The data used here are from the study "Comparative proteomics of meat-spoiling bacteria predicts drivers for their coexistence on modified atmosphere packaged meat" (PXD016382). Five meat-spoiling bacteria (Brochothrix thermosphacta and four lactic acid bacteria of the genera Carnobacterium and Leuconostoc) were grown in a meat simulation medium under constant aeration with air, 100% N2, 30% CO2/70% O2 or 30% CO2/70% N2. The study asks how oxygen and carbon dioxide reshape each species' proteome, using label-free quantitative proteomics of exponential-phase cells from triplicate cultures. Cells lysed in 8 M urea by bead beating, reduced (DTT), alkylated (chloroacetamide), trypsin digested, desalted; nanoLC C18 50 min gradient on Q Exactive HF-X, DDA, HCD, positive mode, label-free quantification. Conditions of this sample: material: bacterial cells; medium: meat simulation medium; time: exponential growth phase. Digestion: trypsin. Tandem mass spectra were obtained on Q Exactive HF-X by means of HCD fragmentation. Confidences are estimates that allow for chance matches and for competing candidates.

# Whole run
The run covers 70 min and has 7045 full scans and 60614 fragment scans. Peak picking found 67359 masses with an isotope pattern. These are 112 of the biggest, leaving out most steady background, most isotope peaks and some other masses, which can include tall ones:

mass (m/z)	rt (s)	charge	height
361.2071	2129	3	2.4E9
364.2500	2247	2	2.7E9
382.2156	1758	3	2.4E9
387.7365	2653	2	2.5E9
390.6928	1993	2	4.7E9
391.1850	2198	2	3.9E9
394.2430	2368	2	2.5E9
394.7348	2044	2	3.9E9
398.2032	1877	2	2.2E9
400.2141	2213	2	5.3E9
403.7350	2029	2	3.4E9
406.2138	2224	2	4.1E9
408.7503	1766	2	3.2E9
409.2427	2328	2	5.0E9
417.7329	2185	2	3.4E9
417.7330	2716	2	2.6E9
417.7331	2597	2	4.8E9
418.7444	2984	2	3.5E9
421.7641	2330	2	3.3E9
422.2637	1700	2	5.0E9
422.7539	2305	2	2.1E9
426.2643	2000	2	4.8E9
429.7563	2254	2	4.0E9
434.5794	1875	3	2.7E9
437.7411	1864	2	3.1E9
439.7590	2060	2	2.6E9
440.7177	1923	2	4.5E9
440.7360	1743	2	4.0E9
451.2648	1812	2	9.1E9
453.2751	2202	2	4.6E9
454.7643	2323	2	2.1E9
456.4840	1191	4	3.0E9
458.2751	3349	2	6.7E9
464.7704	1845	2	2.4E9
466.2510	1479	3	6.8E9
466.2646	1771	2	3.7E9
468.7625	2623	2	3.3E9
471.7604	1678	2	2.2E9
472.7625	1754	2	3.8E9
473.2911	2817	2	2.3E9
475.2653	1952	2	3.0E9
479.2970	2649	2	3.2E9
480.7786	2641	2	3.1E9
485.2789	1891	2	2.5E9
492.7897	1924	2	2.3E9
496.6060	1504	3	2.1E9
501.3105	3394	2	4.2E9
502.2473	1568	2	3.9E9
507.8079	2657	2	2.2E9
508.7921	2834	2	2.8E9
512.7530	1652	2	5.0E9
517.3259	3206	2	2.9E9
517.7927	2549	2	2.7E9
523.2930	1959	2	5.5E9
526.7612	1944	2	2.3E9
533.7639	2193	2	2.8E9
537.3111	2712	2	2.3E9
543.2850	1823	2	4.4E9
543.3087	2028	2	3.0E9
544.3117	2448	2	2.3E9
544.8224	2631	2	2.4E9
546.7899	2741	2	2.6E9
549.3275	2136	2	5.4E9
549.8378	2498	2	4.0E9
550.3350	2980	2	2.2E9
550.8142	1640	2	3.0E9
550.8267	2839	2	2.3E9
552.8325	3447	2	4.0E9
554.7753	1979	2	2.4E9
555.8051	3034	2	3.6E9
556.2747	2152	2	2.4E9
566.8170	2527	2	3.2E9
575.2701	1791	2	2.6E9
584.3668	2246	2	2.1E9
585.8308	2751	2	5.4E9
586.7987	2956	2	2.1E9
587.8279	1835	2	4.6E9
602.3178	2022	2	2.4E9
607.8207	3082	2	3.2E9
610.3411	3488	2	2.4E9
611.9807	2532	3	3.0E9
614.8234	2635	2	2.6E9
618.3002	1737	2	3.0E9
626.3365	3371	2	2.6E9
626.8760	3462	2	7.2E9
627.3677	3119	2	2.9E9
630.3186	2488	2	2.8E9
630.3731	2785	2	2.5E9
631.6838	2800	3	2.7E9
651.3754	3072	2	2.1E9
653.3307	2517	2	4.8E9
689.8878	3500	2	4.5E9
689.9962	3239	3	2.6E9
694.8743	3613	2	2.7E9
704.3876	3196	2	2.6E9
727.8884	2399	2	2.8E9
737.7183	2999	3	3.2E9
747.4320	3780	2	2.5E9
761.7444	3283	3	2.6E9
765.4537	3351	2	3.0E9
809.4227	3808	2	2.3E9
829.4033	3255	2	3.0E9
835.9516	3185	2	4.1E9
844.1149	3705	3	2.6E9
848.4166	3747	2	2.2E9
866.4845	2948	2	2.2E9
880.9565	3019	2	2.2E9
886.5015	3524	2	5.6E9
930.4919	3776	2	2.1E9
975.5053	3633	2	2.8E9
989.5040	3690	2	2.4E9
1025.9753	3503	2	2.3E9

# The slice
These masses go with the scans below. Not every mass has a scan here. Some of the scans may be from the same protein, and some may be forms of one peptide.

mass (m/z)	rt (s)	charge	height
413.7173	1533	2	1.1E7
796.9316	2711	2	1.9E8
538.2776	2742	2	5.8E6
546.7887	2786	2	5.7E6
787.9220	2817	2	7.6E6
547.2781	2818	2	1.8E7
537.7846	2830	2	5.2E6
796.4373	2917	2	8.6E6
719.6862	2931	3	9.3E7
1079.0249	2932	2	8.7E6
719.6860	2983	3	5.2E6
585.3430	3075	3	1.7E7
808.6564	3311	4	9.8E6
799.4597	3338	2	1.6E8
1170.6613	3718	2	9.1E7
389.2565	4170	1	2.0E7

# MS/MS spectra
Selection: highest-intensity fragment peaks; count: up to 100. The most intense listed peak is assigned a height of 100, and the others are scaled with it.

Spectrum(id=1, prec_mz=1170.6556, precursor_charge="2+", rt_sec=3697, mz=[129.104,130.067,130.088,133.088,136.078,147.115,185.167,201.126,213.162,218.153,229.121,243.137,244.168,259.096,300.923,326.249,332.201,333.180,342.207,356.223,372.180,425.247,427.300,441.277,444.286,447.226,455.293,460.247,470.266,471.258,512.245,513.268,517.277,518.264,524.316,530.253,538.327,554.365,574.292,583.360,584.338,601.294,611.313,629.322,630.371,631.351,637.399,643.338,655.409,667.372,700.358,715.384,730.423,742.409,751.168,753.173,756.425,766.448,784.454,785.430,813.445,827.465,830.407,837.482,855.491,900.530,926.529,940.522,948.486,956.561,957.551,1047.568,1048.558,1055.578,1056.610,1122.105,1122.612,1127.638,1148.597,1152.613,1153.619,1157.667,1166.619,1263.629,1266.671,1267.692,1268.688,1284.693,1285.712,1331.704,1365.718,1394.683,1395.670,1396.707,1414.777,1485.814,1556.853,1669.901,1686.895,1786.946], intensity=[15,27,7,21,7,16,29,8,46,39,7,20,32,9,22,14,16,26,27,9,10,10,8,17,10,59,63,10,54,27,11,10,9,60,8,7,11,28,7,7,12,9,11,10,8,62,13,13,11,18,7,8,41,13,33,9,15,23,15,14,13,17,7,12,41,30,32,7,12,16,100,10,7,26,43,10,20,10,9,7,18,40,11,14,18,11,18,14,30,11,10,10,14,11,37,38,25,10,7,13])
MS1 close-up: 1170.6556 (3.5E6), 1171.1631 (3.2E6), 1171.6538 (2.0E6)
Fragment ions: y1 +K = 147.115 | y2 +A = 218.153 | y3 +N[Deamidated] = 333.180 | y4 +N = 447.226 | y5 +A = 518.264 | y6 +L = 631.351 | y7 +V = 730.423 | y9 +GI = 900.530 | y10 +G = 957.551 | y11 +V = 1056.610 | y12 +T = 1157.667 | y14 +EQ = 1414.777 | y15 +A = 1485.814 | y16 +A = 1556.853 | y18 +TE = 1786.946 | b2 +VI = 213.162 | b3 +I = 326.249 | b4 +E = 455.293 | b5 +V = 554.365 | b6 +T = 655.409 | b7 +E = 784.454 | b8 +A = 855.491 | b9 +A = 926.529 | b10 +E = 1055.578 | b12 +QT = 1284.693 | y1-18 = 129.104 | y1-17 = 130.088 | y2-17 = 201.126 | y10-17 = 940.522 | y13-17 = 1268.688 | b6-18 = 637.399 | b7-18 = 766.448 | b8-18 = 837.482 | b11-17 = 1166.619 | b12-18 = 1266.671 | a2 = 185.167 | a4 = 427.300 | int. EV = 229.121 | int. IE = 243.137 | int. IEV = 342.207 | int. IIE = 356.223
Rank 1: VIIEVTEAAEQTVGGIVLANN[Deamidated]AK
Certainty: 0.90
Alternative assignments: VIIEVTEAAEQTVGGIVLAN[Deamidated]NAK (confidence 0.10)
Positional isomers that this scan does not fully resolve.
Protein: Co-chaperonin GroES (groES, A0A9Q3SU41)

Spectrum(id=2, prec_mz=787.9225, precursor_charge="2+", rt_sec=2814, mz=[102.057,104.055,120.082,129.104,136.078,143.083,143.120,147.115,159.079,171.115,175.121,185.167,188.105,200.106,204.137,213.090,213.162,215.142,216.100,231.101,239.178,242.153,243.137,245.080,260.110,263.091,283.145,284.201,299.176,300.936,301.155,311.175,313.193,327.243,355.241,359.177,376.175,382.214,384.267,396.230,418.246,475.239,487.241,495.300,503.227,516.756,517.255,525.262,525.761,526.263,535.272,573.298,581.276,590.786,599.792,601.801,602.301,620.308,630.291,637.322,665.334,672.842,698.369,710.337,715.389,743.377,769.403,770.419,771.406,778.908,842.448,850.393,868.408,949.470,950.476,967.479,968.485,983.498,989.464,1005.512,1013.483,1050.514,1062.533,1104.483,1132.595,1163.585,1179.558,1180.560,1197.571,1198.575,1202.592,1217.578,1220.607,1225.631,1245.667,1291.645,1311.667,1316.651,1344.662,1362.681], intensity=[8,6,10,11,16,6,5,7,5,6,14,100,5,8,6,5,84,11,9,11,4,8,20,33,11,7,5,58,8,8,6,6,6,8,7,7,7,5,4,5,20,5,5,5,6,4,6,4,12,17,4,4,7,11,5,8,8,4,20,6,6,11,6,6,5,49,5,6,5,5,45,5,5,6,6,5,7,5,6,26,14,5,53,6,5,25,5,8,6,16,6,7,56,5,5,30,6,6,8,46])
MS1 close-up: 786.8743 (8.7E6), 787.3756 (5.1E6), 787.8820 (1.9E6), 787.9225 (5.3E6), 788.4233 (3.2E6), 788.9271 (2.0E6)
Fragment ions: y1 +R = 175.121 | y4 +GSV = 418.246 | y6 +N[Ammonia-loss]D = 630.291 | y7 +L = 743.377 | y8 +V = 842.448 | y9 +Y = 1005.512 | y10 +G = 1062.533 | y11 +T = 1163.585 | y12 +G = 1220.607 | y13 +A = 1291.645 | y14 +A = 1362.681 | b2 +IV = 213.162 | b3 +A = 284.201 | b4 +A = 355.241 | y12-18 = 1202.592 | y12-18^2+ = 601.801 | y13-18^2+ = 637.322 | y14-18 = 1344.662 | y14-18^2+ = 672.842 | b6-18 = 495.300 | b8-18 = 715.389 | a2 = 185.167 | a4 = 327.243 | int. AA = 143.083 | int. VA-28 = 143.120 | int. GT = 159.079 | int. VA = 171.115 | int. AAG = 200.106 | int. GTG = 216.100 | int. VAA = 242.153 | int. VAAG = 299.176 | int. AAGT = 301.155 | imm Y = 136.078 | y12-18^2+ M+1 = 602.301
Rank 1: IVAAGTGYVLN[Ammonia-loss]DGSVR
Certainty: 0.75
Protein: Co-chaperonin GroES (groES, A0A9Q3SU41), if the peptide is right

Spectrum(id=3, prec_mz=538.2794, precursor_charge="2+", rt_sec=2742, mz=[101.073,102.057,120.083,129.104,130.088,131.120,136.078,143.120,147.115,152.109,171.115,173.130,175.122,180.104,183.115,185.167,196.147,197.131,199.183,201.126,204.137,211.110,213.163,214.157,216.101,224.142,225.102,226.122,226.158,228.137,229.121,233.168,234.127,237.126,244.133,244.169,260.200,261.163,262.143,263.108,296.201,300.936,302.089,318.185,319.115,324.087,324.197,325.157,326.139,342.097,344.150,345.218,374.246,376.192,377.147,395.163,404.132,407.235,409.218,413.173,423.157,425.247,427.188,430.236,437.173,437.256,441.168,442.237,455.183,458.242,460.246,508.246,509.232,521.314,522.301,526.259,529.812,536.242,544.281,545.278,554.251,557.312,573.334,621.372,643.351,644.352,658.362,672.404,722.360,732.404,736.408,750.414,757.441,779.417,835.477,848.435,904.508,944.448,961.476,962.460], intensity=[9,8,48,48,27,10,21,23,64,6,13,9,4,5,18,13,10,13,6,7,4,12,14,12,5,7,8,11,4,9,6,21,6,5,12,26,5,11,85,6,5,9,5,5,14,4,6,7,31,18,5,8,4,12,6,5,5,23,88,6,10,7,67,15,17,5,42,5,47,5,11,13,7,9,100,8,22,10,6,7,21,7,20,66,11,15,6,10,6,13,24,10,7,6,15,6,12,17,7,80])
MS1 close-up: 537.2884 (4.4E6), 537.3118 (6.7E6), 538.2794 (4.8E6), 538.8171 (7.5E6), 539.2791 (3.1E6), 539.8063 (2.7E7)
Fragment ions: y1 +K = 147.115 | y2 +D = 262.143 | y3 +F = 409.218 | y4 +L = 522.301 | y5 +V = 621.372 | y6 +E = 750.414 | y8 +N[Ammonia-loss]D = 962.460 | b2 +IN[Ammonia-loss] = 211.110 | b3 +D = 326.139 | b4 +E = 455.183 | b5 +V = 554.251 | y1-18 = 129.104 | y1-17 = 130.088 | y2-18 = 244.133 | y6-18 = 732.404 | y8-18 = 944.448 | b4-18 = 437.173 | b5-18 = 536.242 | a2 = 183.115 | a4 = 427.188 | a5 = 526.259 | int. VL-28 = 185.167 | int. EV-28 = 201.126 | int. VL = 213.163 | int. EV = 229.121 | int. LF-28 = 233.168 | int. LF = 261.163 | int. FD = 263.108 | int. N[Ammonia-loss]DE-18 = 324.087 | int. N[Ammonia-loss]DE = 342.097 | int. DEV = 344.150 | int. LFD = 376.192 | int. N[Ammonia-loss]DEV = 441.168 | imm E = 102.057 | imm F = 120.083
Rank 1: IN[Ammonia-loss]DEVLFDK
Certainty: 0.65
Protein: Co-chaperonin GroES (groES, A0A9Q3SU41), if the peptide is right

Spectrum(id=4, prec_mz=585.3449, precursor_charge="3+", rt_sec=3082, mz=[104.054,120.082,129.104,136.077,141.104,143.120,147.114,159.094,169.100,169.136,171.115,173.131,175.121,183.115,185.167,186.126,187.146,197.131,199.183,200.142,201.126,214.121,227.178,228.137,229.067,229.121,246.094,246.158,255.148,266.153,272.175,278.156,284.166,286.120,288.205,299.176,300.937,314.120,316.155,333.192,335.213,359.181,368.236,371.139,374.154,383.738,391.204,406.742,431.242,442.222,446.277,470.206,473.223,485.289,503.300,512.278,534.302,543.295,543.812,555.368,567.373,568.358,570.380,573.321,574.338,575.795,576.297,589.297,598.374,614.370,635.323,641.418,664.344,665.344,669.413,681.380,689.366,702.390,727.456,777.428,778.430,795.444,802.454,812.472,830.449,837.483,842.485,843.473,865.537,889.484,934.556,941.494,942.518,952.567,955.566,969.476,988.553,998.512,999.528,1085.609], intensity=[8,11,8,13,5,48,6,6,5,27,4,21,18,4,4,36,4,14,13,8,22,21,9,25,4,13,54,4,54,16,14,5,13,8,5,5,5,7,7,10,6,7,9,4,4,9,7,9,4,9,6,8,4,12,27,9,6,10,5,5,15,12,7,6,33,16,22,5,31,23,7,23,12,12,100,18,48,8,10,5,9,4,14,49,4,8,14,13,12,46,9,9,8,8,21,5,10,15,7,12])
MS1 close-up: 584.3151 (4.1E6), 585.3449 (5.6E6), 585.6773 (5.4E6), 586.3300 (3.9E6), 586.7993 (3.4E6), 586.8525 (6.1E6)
Fragment ions: y1 +R = 175.121 | y2 +A = 246.158 | y3 +S = 333.192 | y4 +L = 446.277 | y5 +G = 503.300 | y6 +A = 574.338 | y7 +D = 689.366 | y8 +L = 802.454 | y9 +S = 889.484 | y10 +V = 988.553 | y11 +P = 1085.609 | b5 = 485.289 | b6 +L = 598.374 | b7 +A = 669.413 | b7^2+ = 335.213 | b8^2+ +P = 383.738 | b9 +V = 865.537 | b10 +S = 952.567 | y11-18^2+ = 534.302 | b10-18 = 934.556 | a6 = 570.380 | a7 = 641.418 | int. PVS-18 = 266.153 | int. PVS = 284.166 | int. SLD = 316.155 | int. PVSLD = 512.278
Rank 1: RASLGLAPVSLDAGLSAR
Certainty: 0.99
Protein: Flagellar hook-length control protein FliK (C122C_0759, A0ABM9V3K4)

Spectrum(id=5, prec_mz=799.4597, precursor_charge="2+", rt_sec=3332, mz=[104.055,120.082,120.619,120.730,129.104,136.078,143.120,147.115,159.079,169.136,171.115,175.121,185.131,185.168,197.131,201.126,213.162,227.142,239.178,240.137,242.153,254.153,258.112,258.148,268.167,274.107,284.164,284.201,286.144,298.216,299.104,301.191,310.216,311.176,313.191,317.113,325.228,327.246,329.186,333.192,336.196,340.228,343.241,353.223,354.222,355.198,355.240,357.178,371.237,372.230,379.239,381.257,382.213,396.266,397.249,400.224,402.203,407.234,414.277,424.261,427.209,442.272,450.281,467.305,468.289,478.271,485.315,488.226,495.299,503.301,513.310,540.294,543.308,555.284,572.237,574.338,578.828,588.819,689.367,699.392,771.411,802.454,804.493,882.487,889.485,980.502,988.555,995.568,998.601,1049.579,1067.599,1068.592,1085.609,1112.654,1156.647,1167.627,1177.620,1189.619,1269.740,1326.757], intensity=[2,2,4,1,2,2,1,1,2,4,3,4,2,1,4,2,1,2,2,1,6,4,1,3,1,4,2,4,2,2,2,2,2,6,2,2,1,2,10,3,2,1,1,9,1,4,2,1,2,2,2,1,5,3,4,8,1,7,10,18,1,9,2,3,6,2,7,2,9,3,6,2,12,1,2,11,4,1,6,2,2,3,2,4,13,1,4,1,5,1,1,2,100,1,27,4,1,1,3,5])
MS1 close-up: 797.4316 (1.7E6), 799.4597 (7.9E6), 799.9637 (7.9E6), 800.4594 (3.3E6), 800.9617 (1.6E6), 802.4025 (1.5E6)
Compared with scan 4, this peptide measures about 156.11 Da lighter. The peaks in common include scan 4's y3, y5, y6, y7, y8, y9, y10 and y11. Shifted by that mass: scan 4's b5 to 329.186 (b4 here), b6 to 442.272 (b5 here), b7 to 513.310 (b6 here).
Fragment ions: y1 +R = 175.121 | y3 +SA = 333.192 | y5 +GL = 503.301 | y6 +A = 574.338 | y7 +D = 689.367 | y8 +L = 802.454 | y9 +S = 889.485 | y10 +V = 988.555 | y11 +P = 1085.609 | y11^2+ = 543.308 | y12 +A = 1156.647 | y12^2+ = 578.828 | y13 +L = 1269.740 | y14 +G = 1326.757 | b2 +AS = 159.079 | b4 +LG = 329.186 | b5 +L = 442.272 | b6 +A = 513.310 | y11-18 = 1067.599 | y11-17 = 1068.592 | b3-18 = 254.153 | b4-18 = 311.176 | b5-18 = 424.261 | b6-18 = 495.299 | a4 = 301.191 | a5 = 414.277 | a6 = 485.315 | int. LG-28 = 143.120 | int. PV-28 = 169.136 | int. LG = 171.115 | int. LA = 185.131 | int. PV = 197.131 | int. SL = 201.126 | int. SLG-18 = 240.137 | int. GLA = 242.153 | int. SLG = 258.148 | int. APV = 268.167 | int. PVS = 284.164 | int. LGL = 284.201 | int. LGLA = 355.240 | int. LAPV = 381.257 | int. PVSL = 397.249
Rank 1: ASLGLAPVSLDAGLSAR
Certainty: 0.99
Protein: Flagellar hook-length control protein FliK (C122C_0759, A0ABM9V3K4)

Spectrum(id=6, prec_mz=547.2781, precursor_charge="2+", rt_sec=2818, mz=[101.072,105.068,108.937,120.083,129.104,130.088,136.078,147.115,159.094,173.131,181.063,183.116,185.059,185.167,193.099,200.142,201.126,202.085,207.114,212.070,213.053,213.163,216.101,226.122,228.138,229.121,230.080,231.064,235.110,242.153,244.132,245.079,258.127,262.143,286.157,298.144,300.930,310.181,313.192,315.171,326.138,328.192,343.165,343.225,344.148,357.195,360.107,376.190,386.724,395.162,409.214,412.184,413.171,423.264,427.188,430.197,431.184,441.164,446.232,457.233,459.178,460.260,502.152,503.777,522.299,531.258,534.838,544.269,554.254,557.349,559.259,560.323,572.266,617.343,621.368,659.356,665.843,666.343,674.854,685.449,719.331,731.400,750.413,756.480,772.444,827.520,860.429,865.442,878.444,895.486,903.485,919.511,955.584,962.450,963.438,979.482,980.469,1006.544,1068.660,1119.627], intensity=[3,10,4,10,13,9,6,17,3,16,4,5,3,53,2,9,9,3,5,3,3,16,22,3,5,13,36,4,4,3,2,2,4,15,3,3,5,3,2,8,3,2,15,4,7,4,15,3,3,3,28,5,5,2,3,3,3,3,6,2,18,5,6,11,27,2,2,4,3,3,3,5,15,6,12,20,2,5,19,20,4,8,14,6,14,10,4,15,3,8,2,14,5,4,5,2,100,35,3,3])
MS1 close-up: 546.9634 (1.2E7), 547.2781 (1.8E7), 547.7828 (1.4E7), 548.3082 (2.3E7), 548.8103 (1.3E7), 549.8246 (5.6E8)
Fragment ions: y1 +K = 147.115 | y2 +D = 262.143 | y3 +F = 409.214 | y4 +L = 522.299 | y5 +V = 621.368 | y6 +E = 750.413 | y7 +D = 865.442 | y8 +N[Deamidated] = 980.469 | b2 +IN[Deamidated] = 229.121 | b3 +D = 344.148 | b5 +EV = 572.266 | y1-18 = 129.104 | y1-17 = 130.088 | y2-18 = 244.132 | y8-18 = 962.450 | y8-17 = 963.438 | b3-18 = 326.138 | b5-18 = 554.254 | a2 = 201.126 | a5 = 544.269 | int. N[Deamidated]DE = 360.107 | int. LFD = 376.190 | int. DEVL = 457.233 | int. N[Deamidated]DEV = 459.178 | imm F = 120.083
Rank 1: IN[Deamidated]DEVLFDK
Certainty: 0.99
Protein: Co-chaperonin GroES (groES, A0A9Q3SU41)

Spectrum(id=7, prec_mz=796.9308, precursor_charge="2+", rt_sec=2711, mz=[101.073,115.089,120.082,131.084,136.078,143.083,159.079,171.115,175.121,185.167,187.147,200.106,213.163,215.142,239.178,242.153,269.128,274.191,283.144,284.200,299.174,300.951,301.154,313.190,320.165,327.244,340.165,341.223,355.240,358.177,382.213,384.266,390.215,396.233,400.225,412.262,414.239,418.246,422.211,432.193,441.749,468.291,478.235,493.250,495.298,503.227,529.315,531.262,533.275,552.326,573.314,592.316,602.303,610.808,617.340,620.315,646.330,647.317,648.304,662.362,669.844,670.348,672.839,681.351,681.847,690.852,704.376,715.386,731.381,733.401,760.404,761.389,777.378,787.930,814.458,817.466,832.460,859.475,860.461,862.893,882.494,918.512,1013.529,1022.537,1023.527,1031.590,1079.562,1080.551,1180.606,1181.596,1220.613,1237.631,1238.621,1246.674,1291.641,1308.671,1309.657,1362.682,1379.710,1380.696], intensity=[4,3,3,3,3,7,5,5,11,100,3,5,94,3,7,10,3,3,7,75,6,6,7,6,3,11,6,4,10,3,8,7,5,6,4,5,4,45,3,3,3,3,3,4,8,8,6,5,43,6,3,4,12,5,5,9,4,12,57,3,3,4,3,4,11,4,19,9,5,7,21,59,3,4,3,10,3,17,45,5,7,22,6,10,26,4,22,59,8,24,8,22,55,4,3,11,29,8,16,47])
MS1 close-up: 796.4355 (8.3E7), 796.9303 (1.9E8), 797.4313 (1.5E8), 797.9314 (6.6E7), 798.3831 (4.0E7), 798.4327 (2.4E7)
Fragment ions: y1 +R = 175.121 | y2 +V = 274.191 | y4 +GS = 418.246 | y5 +D = 533.275 | y6 +N[Deamidated] = 648.304 | y7 +L = 761.389 | y8 +V = 860.461 | y9 +Y = 1023.527 | y10 +G = 1080.551 | y11 +T = 1181.596 | y12 +G = 1238.621 | y13 +A = 1309.657 | y14 +A = 1380.696 | y14^2+ = 690.852 | b2 +IV = 213.163 | b3 +A = 284.200 | b4 +A = 355.240 | b5 +G = 412.262 | b8 +TGY = 733.401 | b9 +V = 832.460 | y12-18 = 1220.613 | y12-18^2+ = 610.808 | y13-18 = 1291.641 | y13-18^2+ = 646.330 | y14-18 = 1362.682 | y14-18^2+ = 681.847 | y15-18^2+ = 731.381 | b6-18 = 495.298 | b7-18 = 552.326 | b8-18 = 715.386 | b9-18 = 814.458 | a2 = 185.167 | a4 = 327.244 | a5 = 384.266 | precursor-18^2+ = 787.930 | int. AA-28 = 115.089 | int. GT-28 = 131.084 | int. AA = 143.083 | int. GT = 159.079 | int. VA = 171.115 | int. AAG = 200.106 | int. VAA = 242.153 | int. VAAG = 299.174 | int. AAGT = 301.154 | int. GYV = 320.165 | imm Y = 136.078
Rank 1: IVAAGTGYVLN[Deamidated]DGSVR
Certainty: 0.99
Protein: Co-chaperonin GroES (groES, A0A9Q3SU41)

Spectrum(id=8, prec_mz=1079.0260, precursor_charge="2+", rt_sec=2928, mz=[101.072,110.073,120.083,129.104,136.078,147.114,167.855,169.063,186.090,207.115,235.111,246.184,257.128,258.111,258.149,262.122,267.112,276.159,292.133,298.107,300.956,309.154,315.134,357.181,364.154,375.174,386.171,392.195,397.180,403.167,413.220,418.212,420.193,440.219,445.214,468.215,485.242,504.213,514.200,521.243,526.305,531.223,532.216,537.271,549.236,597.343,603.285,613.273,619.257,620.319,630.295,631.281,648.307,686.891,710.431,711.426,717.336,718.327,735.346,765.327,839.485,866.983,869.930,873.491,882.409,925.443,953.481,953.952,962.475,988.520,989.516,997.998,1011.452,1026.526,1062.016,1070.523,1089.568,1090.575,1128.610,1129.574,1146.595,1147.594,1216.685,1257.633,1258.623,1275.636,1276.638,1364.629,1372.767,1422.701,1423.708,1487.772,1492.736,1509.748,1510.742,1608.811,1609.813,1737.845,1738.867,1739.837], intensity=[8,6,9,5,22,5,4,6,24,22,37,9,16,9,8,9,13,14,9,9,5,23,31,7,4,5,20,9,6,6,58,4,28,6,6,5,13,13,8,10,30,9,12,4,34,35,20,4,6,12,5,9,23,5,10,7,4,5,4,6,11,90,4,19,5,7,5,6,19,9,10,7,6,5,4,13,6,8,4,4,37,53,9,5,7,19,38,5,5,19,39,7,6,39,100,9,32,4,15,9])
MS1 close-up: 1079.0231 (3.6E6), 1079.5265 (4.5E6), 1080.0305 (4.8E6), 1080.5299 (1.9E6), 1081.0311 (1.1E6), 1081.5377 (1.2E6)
Fragment ions: y1 +K = 147.114 | y2 +E = 276.159 | y3 +H = 413.220 | y4 +L = 526.305 | y5 +A = 597.343 | y6 +L = 710.431 | y7 +Y = 873.491 | y8 +D = 988.520 | y9 +T = 1089.568 | y10 +G = 1146.595 | y11 +E = 1275.636 | y12 +F = 1422.701 | y13 +S = 1509.748 | y14 +V = 1608.811 | y15 +E = 1737.845 | b2 +YA = 235.111 | b3 +G = 292.133 | b4 +Q = 420.193 | b5 +E = 549.236 | b6 +V = 648.307 | b7 +S = 735.346 | b8 +F = 882.409 | b9 +E = 1011.452 | y1-18 = 129.104 | y2-18 = 258.149 | y10-17 = 1129.574 | y11-18 = 1257.633 | b4-17 = 403.167 | b5-18 = 531.223 | b6-18 = 630.295 | b6-17 = 631.281 | b7-18 = 717.336 | a2 = 207.115 | a4 = 392.195 | a5 = 521.243 | int. AGQ = 257.128 | int. GQE = 315.134 | int. QEV = 357.181 | int. SFE = 364.154 | int. AGQE = 386.171 | imm Q = 101.072 | imm H = 110.073 | imm F = 120.083 | imm Y = 136.078 | y8 M+1 = 989.516
Rank 1: YAGQEVSFEGTDYLALHEK
Certainty: 0.99
Protein: Co-chaperonin GroES (groES, A0A9Q3SU41)

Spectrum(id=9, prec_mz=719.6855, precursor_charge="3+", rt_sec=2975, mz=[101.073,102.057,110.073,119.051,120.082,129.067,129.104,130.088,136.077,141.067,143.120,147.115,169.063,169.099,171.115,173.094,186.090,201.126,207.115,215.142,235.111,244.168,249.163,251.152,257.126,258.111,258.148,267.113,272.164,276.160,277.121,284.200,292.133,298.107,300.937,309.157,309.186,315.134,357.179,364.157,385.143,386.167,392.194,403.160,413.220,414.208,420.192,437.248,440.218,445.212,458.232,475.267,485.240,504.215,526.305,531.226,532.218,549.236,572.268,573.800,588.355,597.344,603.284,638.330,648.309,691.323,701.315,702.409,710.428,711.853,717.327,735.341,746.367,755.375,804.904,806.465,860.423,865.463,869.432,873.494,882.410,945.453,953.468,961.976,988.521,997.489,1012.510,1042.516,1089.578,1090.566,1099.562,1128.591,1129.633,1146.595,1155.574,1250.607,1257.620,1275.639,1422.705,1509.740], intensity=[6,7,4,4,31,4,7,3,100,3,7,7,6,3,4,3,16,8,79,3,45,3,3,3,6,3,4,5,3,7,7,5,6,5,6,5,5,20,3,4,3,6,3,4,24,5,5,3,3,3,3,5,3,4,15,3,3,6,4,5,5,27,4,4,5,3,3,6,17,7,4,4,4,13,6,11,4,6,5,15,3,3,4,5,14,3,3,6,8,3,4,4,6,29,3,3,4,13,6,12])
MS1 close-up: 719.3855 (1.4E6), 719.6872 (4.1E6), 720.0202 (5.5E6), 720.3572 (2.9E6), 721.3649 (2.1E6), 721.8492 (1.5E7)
The same neutral mass as scan 8, at another charge. Recurring here: that scan's y6, y7, y8, y9, y10, y11, y12 and y13.
Fragment ions: y1 +K = 147.115 | y2 +E = 276.160 | y3 +H = 413.220 | y4 +L = 526.305 | y5 +A = 597.344 | y6 +L = 710.428 | y7 +Y = 873.494 | y7^2+ = 437.248 | y8 +D = 988.521 | y9 +T = 1089.578 | y10 +G = 1146.595 | y10^2+ = 573.800 | y11 +E = 1275.639 | y12 +F = 1422.705 | y12^2+ = 711.853 | y13 +S = 1509.740 | y13^2+ = 755.375 | y14^2+ +V = 804.904 | y15^2+ +E = 869.432 | y17^2+ +GQ = 961.976 | y18^2+ +A = 997.489 | b2 +YA = 235.111 | b3 +G = 292.133 | b4 +Q = 420.192 | b5 +E = 549.236 | b6 +V = 648.309 | b7 +S = 735.341 | b8 +F = 882.410 | y1-18 = 129.104 | y1-17 = 130.088 | y2-18 = 258.148 | y10-18 = 1128.591 | y11-18 = 1257.620 | y13-18^2+ = 746.367 | y15-18^2+ = 860.423 | y17-17^2+ = 953.468 | b5-18 = 531.226 | b7-18 = 717.327 | a2 = 207.115 | int. AG = 129.067 | int. GQ = 186.090 | int. LH = 251.152 | int. AGQ = 257.126 | int. QE = 258.111 | int. HE = 267.113 | int. FE = 277.121 | int. GQE = 315.134 | int. QEV = 357.179 | int. SFE = 364.157 | imm Q = 101.073 | imm E = 102.057 | imm H = 110.073 | imm F = 120.082 | imm Y = 136.077
Rank 1: YAGQEVSFEGTDYLALHEK
Certainty: 0.99
Protein: Co-chaperonin GroES (groES, A0A9Q3SU41)

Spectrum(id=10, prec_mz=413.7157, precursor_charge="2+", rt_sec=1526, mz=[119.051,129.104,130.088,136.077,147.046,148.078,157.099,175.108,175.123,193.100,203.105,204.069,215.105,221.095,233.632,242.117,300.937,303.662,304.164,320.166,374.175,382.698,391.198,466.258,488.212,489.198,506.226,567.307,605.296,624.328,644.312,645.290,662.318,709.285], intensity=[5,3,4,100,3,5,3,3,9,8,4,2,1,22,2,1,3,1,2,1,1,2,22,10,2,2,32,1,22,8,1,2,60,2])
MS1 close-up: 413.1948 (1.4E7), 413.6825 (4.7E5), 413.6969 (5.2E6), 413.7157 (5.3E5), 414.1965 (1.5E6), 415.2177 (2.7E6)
Fragment ions: y1 +R = 175.123 | y4 +PGH = 466.258 | y4^2+ = 233.632 | y5 +T = 567.307 | y6 +G = 624.328 | b2 +TT = 203.105 | y6-18^2+ = 303.662 | b3-18 = 242.117 | a2 = 175.108
Rank 1: TTGTPGHR
Certainty: 0.70
Protein: Flagellar hook-length control protein FliK (C122C_0759, A0ABM9V3K4), if the peptide is right

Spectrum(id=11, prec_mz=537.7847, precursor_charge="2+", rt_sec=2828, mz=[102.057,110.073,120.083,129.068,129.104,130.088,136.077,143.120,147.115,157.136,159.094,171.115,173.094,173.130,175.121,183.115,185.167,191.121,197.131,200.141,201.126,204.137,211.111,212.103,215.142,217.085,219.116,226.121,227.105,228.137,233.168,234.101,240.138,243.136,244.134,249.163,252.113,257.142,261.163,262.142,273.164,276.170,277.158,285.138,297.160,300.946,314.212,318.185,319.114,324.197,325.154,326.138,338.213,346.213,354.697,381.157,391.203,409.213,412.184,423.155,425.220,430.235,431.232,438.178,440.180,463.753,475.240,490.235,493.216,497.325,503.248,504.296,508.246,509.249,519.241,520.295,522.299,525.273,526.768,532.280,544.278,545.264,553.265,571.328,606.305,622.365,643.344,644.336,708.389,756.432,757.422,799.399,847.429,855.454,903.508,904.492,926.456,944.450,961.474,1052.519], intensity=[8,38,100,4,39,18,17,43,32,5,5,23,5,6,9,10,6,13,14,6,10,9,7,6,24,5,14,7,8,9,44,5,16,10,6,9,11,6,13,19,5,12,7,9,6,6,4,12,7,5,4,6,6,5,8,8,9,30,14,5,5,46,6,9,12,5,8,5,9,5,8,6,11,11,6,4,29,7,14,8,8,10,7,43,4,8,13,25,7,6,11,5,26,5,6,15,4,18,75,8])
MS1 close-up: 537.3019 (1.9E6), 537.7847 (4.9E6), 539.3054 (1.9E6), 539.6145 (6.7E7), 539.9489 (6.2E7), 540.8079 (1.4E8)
Compared with scan 6, this peptide measures about 18.99 Da lighter. The peaks in common include scan 6's y1, y2, y3 and y4. Shifted by that mass: that scan's b3 to 325.154, b5 to 553.265, y8 to 961.474.
Fragment ions: y1 +K = 147.115 | y2 +D = 262.142 | y3 +F = 409.213 | y4 +L = 522.299 | y7 +D[Dehydrated]EV = 847.429 | y8 +N = 961.474 | b2 +IN = 228.137 | b3 +D[Dehydrated] = 325.154 | b5 +EV = 553.265 | y1-18 = 129.104 | y1-17 = 130.088 | y2-18 = 244.134 | y3-18 = 391.203 | y8-17 = 944.450 | b2-17 = 211.111 | a2 = 200.141 | a3 = 297.160 | a5 = 525.273 | int. D[Dehydrated]EV = 326.138 | int. ND[Dehydrated]EV = 440.180 | imm E = 102.057 | imm F = 120.083
Rank 1: IND[Dehydrated]EVLFDK
Certainty: 0.65
Alternative assignments: INDE[Dehydrated]VLFDK (confidence 0.25)
Positional isomers that this scan does not fully resolve.
Protein: Co-chaperonin GroES (groES, A0A9Q3SU41)

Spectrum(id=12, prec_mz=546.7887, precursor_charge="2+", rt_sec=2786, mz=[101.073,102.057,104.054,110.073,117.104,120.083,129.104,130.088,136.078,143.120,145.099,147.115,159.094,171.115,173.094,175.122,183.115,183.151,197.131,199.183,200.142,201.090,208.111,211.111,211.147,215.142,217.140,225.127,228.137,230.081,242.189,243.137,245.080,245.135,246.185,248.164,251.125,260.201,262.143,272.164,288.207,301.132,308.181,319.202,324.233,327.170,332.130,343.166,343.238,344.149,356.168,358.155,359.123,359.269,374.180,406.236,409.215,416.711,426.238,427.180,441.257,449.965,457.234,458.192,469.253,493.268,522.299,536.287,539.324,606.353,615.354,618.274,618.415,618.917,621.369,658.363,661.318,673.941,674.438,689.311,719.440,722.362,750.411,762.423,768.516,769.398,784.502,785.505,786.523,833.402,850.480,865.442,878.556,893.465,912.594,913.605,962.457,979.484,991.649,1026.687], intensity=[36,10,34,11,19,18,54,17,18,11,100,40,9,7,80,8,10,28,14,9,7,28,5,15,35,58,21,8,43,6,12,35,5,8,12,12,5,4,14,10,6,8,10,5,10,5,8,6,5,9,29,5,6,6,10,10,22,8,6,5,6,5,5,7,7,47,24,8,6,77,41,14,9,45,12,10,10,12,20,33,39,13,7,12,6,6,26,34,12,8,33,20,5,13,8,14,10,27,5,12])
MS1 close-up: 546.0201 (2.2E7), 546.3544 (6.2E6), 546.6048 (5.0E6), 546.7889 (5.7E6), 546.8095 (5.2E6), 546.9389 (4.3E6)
Against scan 6, the neutral mass is about 0.98 Da lighter. Shared peaks include that scan's y1, y2, y3, y4, y5, y6 and y7. Shifted by that mass: scan 6's b2 to 228.137, b3 to 343.166, y8 to 979.484.
Fragment ions: y1 +K = 147.115 | y2 +D = 262.143 | y3 +F = 409.215 | y4 +L = 522.299 | y5 +V = 621.369 | y6 +E = 750.411 | y7 +D = 865.442 | y8 +N = 979.484 | b2 +IN = 228.137 | b3 +D = 343.166 | y1-18 = 129.104 | y1-17 = 130.088 | y8-17 = 962.457 | b2-17 = 211.111 | a2 = 200.142 | imm E = 102.057 | imm F = 120.083
Rank 1: INDEVLFDK
Certainty: 0.99
Protein: Co-chaperonin GroES (groES, A0A9Q3SU41)

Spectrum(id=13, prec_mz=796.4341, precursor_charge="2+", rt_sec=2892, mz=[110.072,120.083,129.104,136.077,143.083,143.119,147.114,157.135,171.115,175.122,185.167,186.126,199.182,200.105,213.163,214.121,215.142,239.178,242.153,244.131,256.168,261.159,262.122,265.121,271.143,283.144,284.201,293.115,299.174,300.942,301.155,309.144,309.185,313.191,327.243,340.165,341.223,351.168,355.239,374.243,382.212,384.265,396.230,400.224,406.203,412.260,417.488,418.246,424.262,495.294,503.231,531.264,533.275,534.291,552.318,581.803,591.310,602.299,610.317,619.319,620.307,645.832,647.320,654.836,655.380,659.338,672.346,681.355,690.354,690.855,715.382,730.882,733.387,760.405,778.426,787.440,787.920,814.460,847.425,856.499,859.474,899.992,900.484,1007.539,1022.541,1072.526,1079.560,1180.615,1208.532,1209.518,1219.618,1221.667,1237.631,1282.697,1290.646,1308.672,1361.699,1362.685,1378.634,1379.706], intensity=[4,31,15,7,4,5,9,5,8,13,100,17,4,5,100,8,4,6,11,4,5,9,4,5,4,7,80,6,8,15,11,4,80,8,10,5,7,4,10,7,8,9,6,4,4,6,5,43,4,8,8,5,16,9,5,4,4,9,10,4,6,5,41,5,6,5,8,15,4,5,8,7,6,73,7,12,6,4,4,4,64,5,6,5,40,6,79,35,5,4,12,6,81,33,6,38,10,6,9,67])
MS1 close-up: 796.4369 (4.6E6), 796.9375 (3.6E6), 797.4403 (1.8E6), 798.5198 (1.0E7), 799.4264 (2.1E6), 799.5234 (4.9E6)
Compared with scan 7, the neutral mass is about 0.99 Da lighter. Recurring here: that scan's b2, b3, b4, b5, y1, y4 and y5. Shifted by that mass: that scan's y6 to 647.320, y7 to 760.405, y8 to 859.474, y9 to 1022.541, y10 to 1079.560.
Fragment ions: y1 +R = 175.122 | y4 +GSV = 418.246 | y5 +D = 533.275 | y6 +N = 647.320 | y7 +L = 760.405 | y8 +V = 859.474 | y9 +Y = 1022.541 | y10 +G = 1079.560 | y11 +T = 1180.615 | y12 +G = 1237.631 | y12^2+ = 619.319 | y13 +A = 1308.672 | y13^2+ = 654.836 | y14 +A = 1379.706 | y14^2+ = 690.354 | b2 +IV = 213.163 | b3 +A = 284.201 | b4 +A = 355.239 | b5 +G = 412.260 | y11-18^2+ = 581.803 | y12-18 = 1219.618 | y12-18^2+ = 610.317 | y13-18^2+ = 645.832 | y14-18 = 1361.699 | y14-17 = 1362.685 | y14-18^2+ = 681.355 | y15-18^2+ = 730.882 | b6-18 = 495.294 | b7-18 = 552.318 | b8-18 = 715.382 | b9-18 = 814.460 | a2 = 185.167 | a4 = 327.243 | a5 = 384.265 | precursor-17^2+ = 787.920 | int. AA = 143.083 | int. VA-28 = 143.119 | int. VA = 171.115 | int. AAG = 200.105 | int. VAA = 242.153 | int. GSV = 244.131 | int. VAAG = 299.174 | int. AAGT = 301.155 | imm Y = 136.077 | y14^2+ M+1 = 690.855
Rank 1: IVAAGTGYVLNDGSVR
Certainty: 0.99
Protein: Co-chaperonin GroES (groES, A0A9Q3SU41)

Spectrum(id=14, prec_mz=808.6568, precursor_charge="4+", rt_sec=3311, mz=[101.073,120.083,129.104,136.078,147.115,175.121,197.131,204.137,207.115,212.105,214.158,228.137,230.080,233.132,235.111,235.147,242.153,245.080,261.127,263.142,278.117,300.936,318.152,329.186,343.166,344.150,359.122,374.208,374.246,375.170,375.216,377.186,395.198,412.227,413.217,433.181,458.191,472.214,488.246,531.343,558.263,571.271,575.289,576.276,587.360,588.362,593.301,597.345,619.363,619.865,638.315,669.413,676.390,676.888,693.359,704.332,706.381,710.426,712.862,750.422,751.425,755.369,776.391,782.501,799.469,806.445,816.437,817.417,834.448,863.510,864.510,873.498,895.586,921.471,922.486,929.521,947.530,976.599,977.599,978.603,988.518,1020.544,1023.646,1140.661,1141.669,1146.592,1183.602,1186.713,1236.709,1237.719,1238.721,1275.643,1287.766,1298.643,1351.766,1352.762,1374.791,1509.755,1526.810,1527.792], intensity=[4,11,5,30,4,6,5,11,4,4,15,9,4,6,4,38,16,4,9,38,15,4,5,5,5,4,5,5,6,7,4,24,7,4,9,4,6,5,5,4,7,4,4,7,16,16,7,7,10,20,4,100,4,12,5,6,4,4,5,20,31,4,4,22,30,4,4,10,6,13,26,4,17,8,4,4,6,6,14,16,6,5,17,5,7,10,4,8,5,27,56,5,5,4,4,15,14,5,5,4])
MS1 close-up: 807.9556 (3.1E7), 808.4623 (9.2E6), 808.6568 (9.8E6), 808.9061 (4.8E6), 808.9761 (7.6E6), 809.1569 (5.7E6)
Fragment ions: y1 +K = 147.115 | y3 +HE = 413.217 | y3^2+ = 207.115 | y5 +AL = 597.345 | y6 +L = 710.426 | y7 +Y = 873.498 | y8 +D = 988.518 | y10 +GT = 1146.592 | y11 +E = 1275.643 | y11^2+ = 638.315 | y13 +SF = 1509.755 | y13^2+ = 755.369 | b2 +IN = 228.137 | b3 +D = 343.166 | b4 +E = 472.214 | b5 +V = 571.271 | y1-18 = 129.104 | y3-18 = 395.198 | imm Q = 101.073 | imm F = 120.083 | imm Y = 136.078
Rank 1: INDEVLFDKYAGQEVSFEGTDYLALHEK selected as M+1
Certainty: 0.90
Protein: Co-chaperonin GroES (groES, A0A9Q3SU41)

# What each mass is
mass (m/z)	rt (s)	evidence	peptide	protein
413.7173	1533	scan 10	TTGTPGHR (uncertain)	Flagellar hook-length control protein FliK (A0ABM9V3K4), if the peptide is right
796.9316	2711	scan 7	IVAAGTGYVLN[Deamidated]DGSVR	groES
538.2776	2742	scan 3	IN[Ammonia-loss]DEVLFDK (uncertain)	groES, if the peptide is right
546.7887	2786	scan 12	INDEVLFDK	groES
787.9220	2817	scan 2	IVAAGTGYVLN[Ammonia-loss]DGSVR (uncertain)	groES, if the peptide is right
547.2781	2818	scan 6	IN[Deamidated]DEVLFDK	groES
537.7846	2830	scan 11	IND[Dehydrated]EVLFDK (site uncertain)	groES
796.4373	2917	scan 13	IVAAGTGYVLNDGSVR	groES
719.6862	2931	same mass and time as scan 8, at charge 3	YAGQEVSFEGTDYLALHEK	groES
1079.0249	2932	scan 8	YAGQEVSFEGTDYLALHEK	groES
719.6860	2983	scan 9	YAGQEVSFEGTDYLALHEK	groES
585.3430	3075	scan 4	RASLGLAPVSLDAGLSAR	Flagellar hook-length control protein FliK (A0ABM9V3K4)
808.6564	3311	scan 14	INDEVLFDKYAGQEVSFEGTDYLALHEK selected as M+1	groES
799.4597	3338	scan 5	ASLGLAPVSLDAGLSAR	Flagellar hook-length control protein FliK (A0ABM9V3K4)
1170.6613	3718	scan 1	VIIEVTEAAEQTVGGIVLANN[Deamidated]AK (site uncertain)	groES
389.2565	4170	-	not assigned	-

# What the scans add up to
- Scans 1, 6, 7, 8, 9, 11, 12, 13 and 14: 5 peptides of Co-chaperonin GroES (groES, A0A9Q3SU41). These scans cover residues 9-31, 39-54 and 60-87 of its 94 residues. Scans 2 and 3 may belong here too.
- Scans 4 and 5: 2 peptides of Flagellar hook-length control protein FliK (C122C_0759, A0ABM9V3K4). These scans cover residues 5-22 of its 105 residues. Scan 10 may belong here too.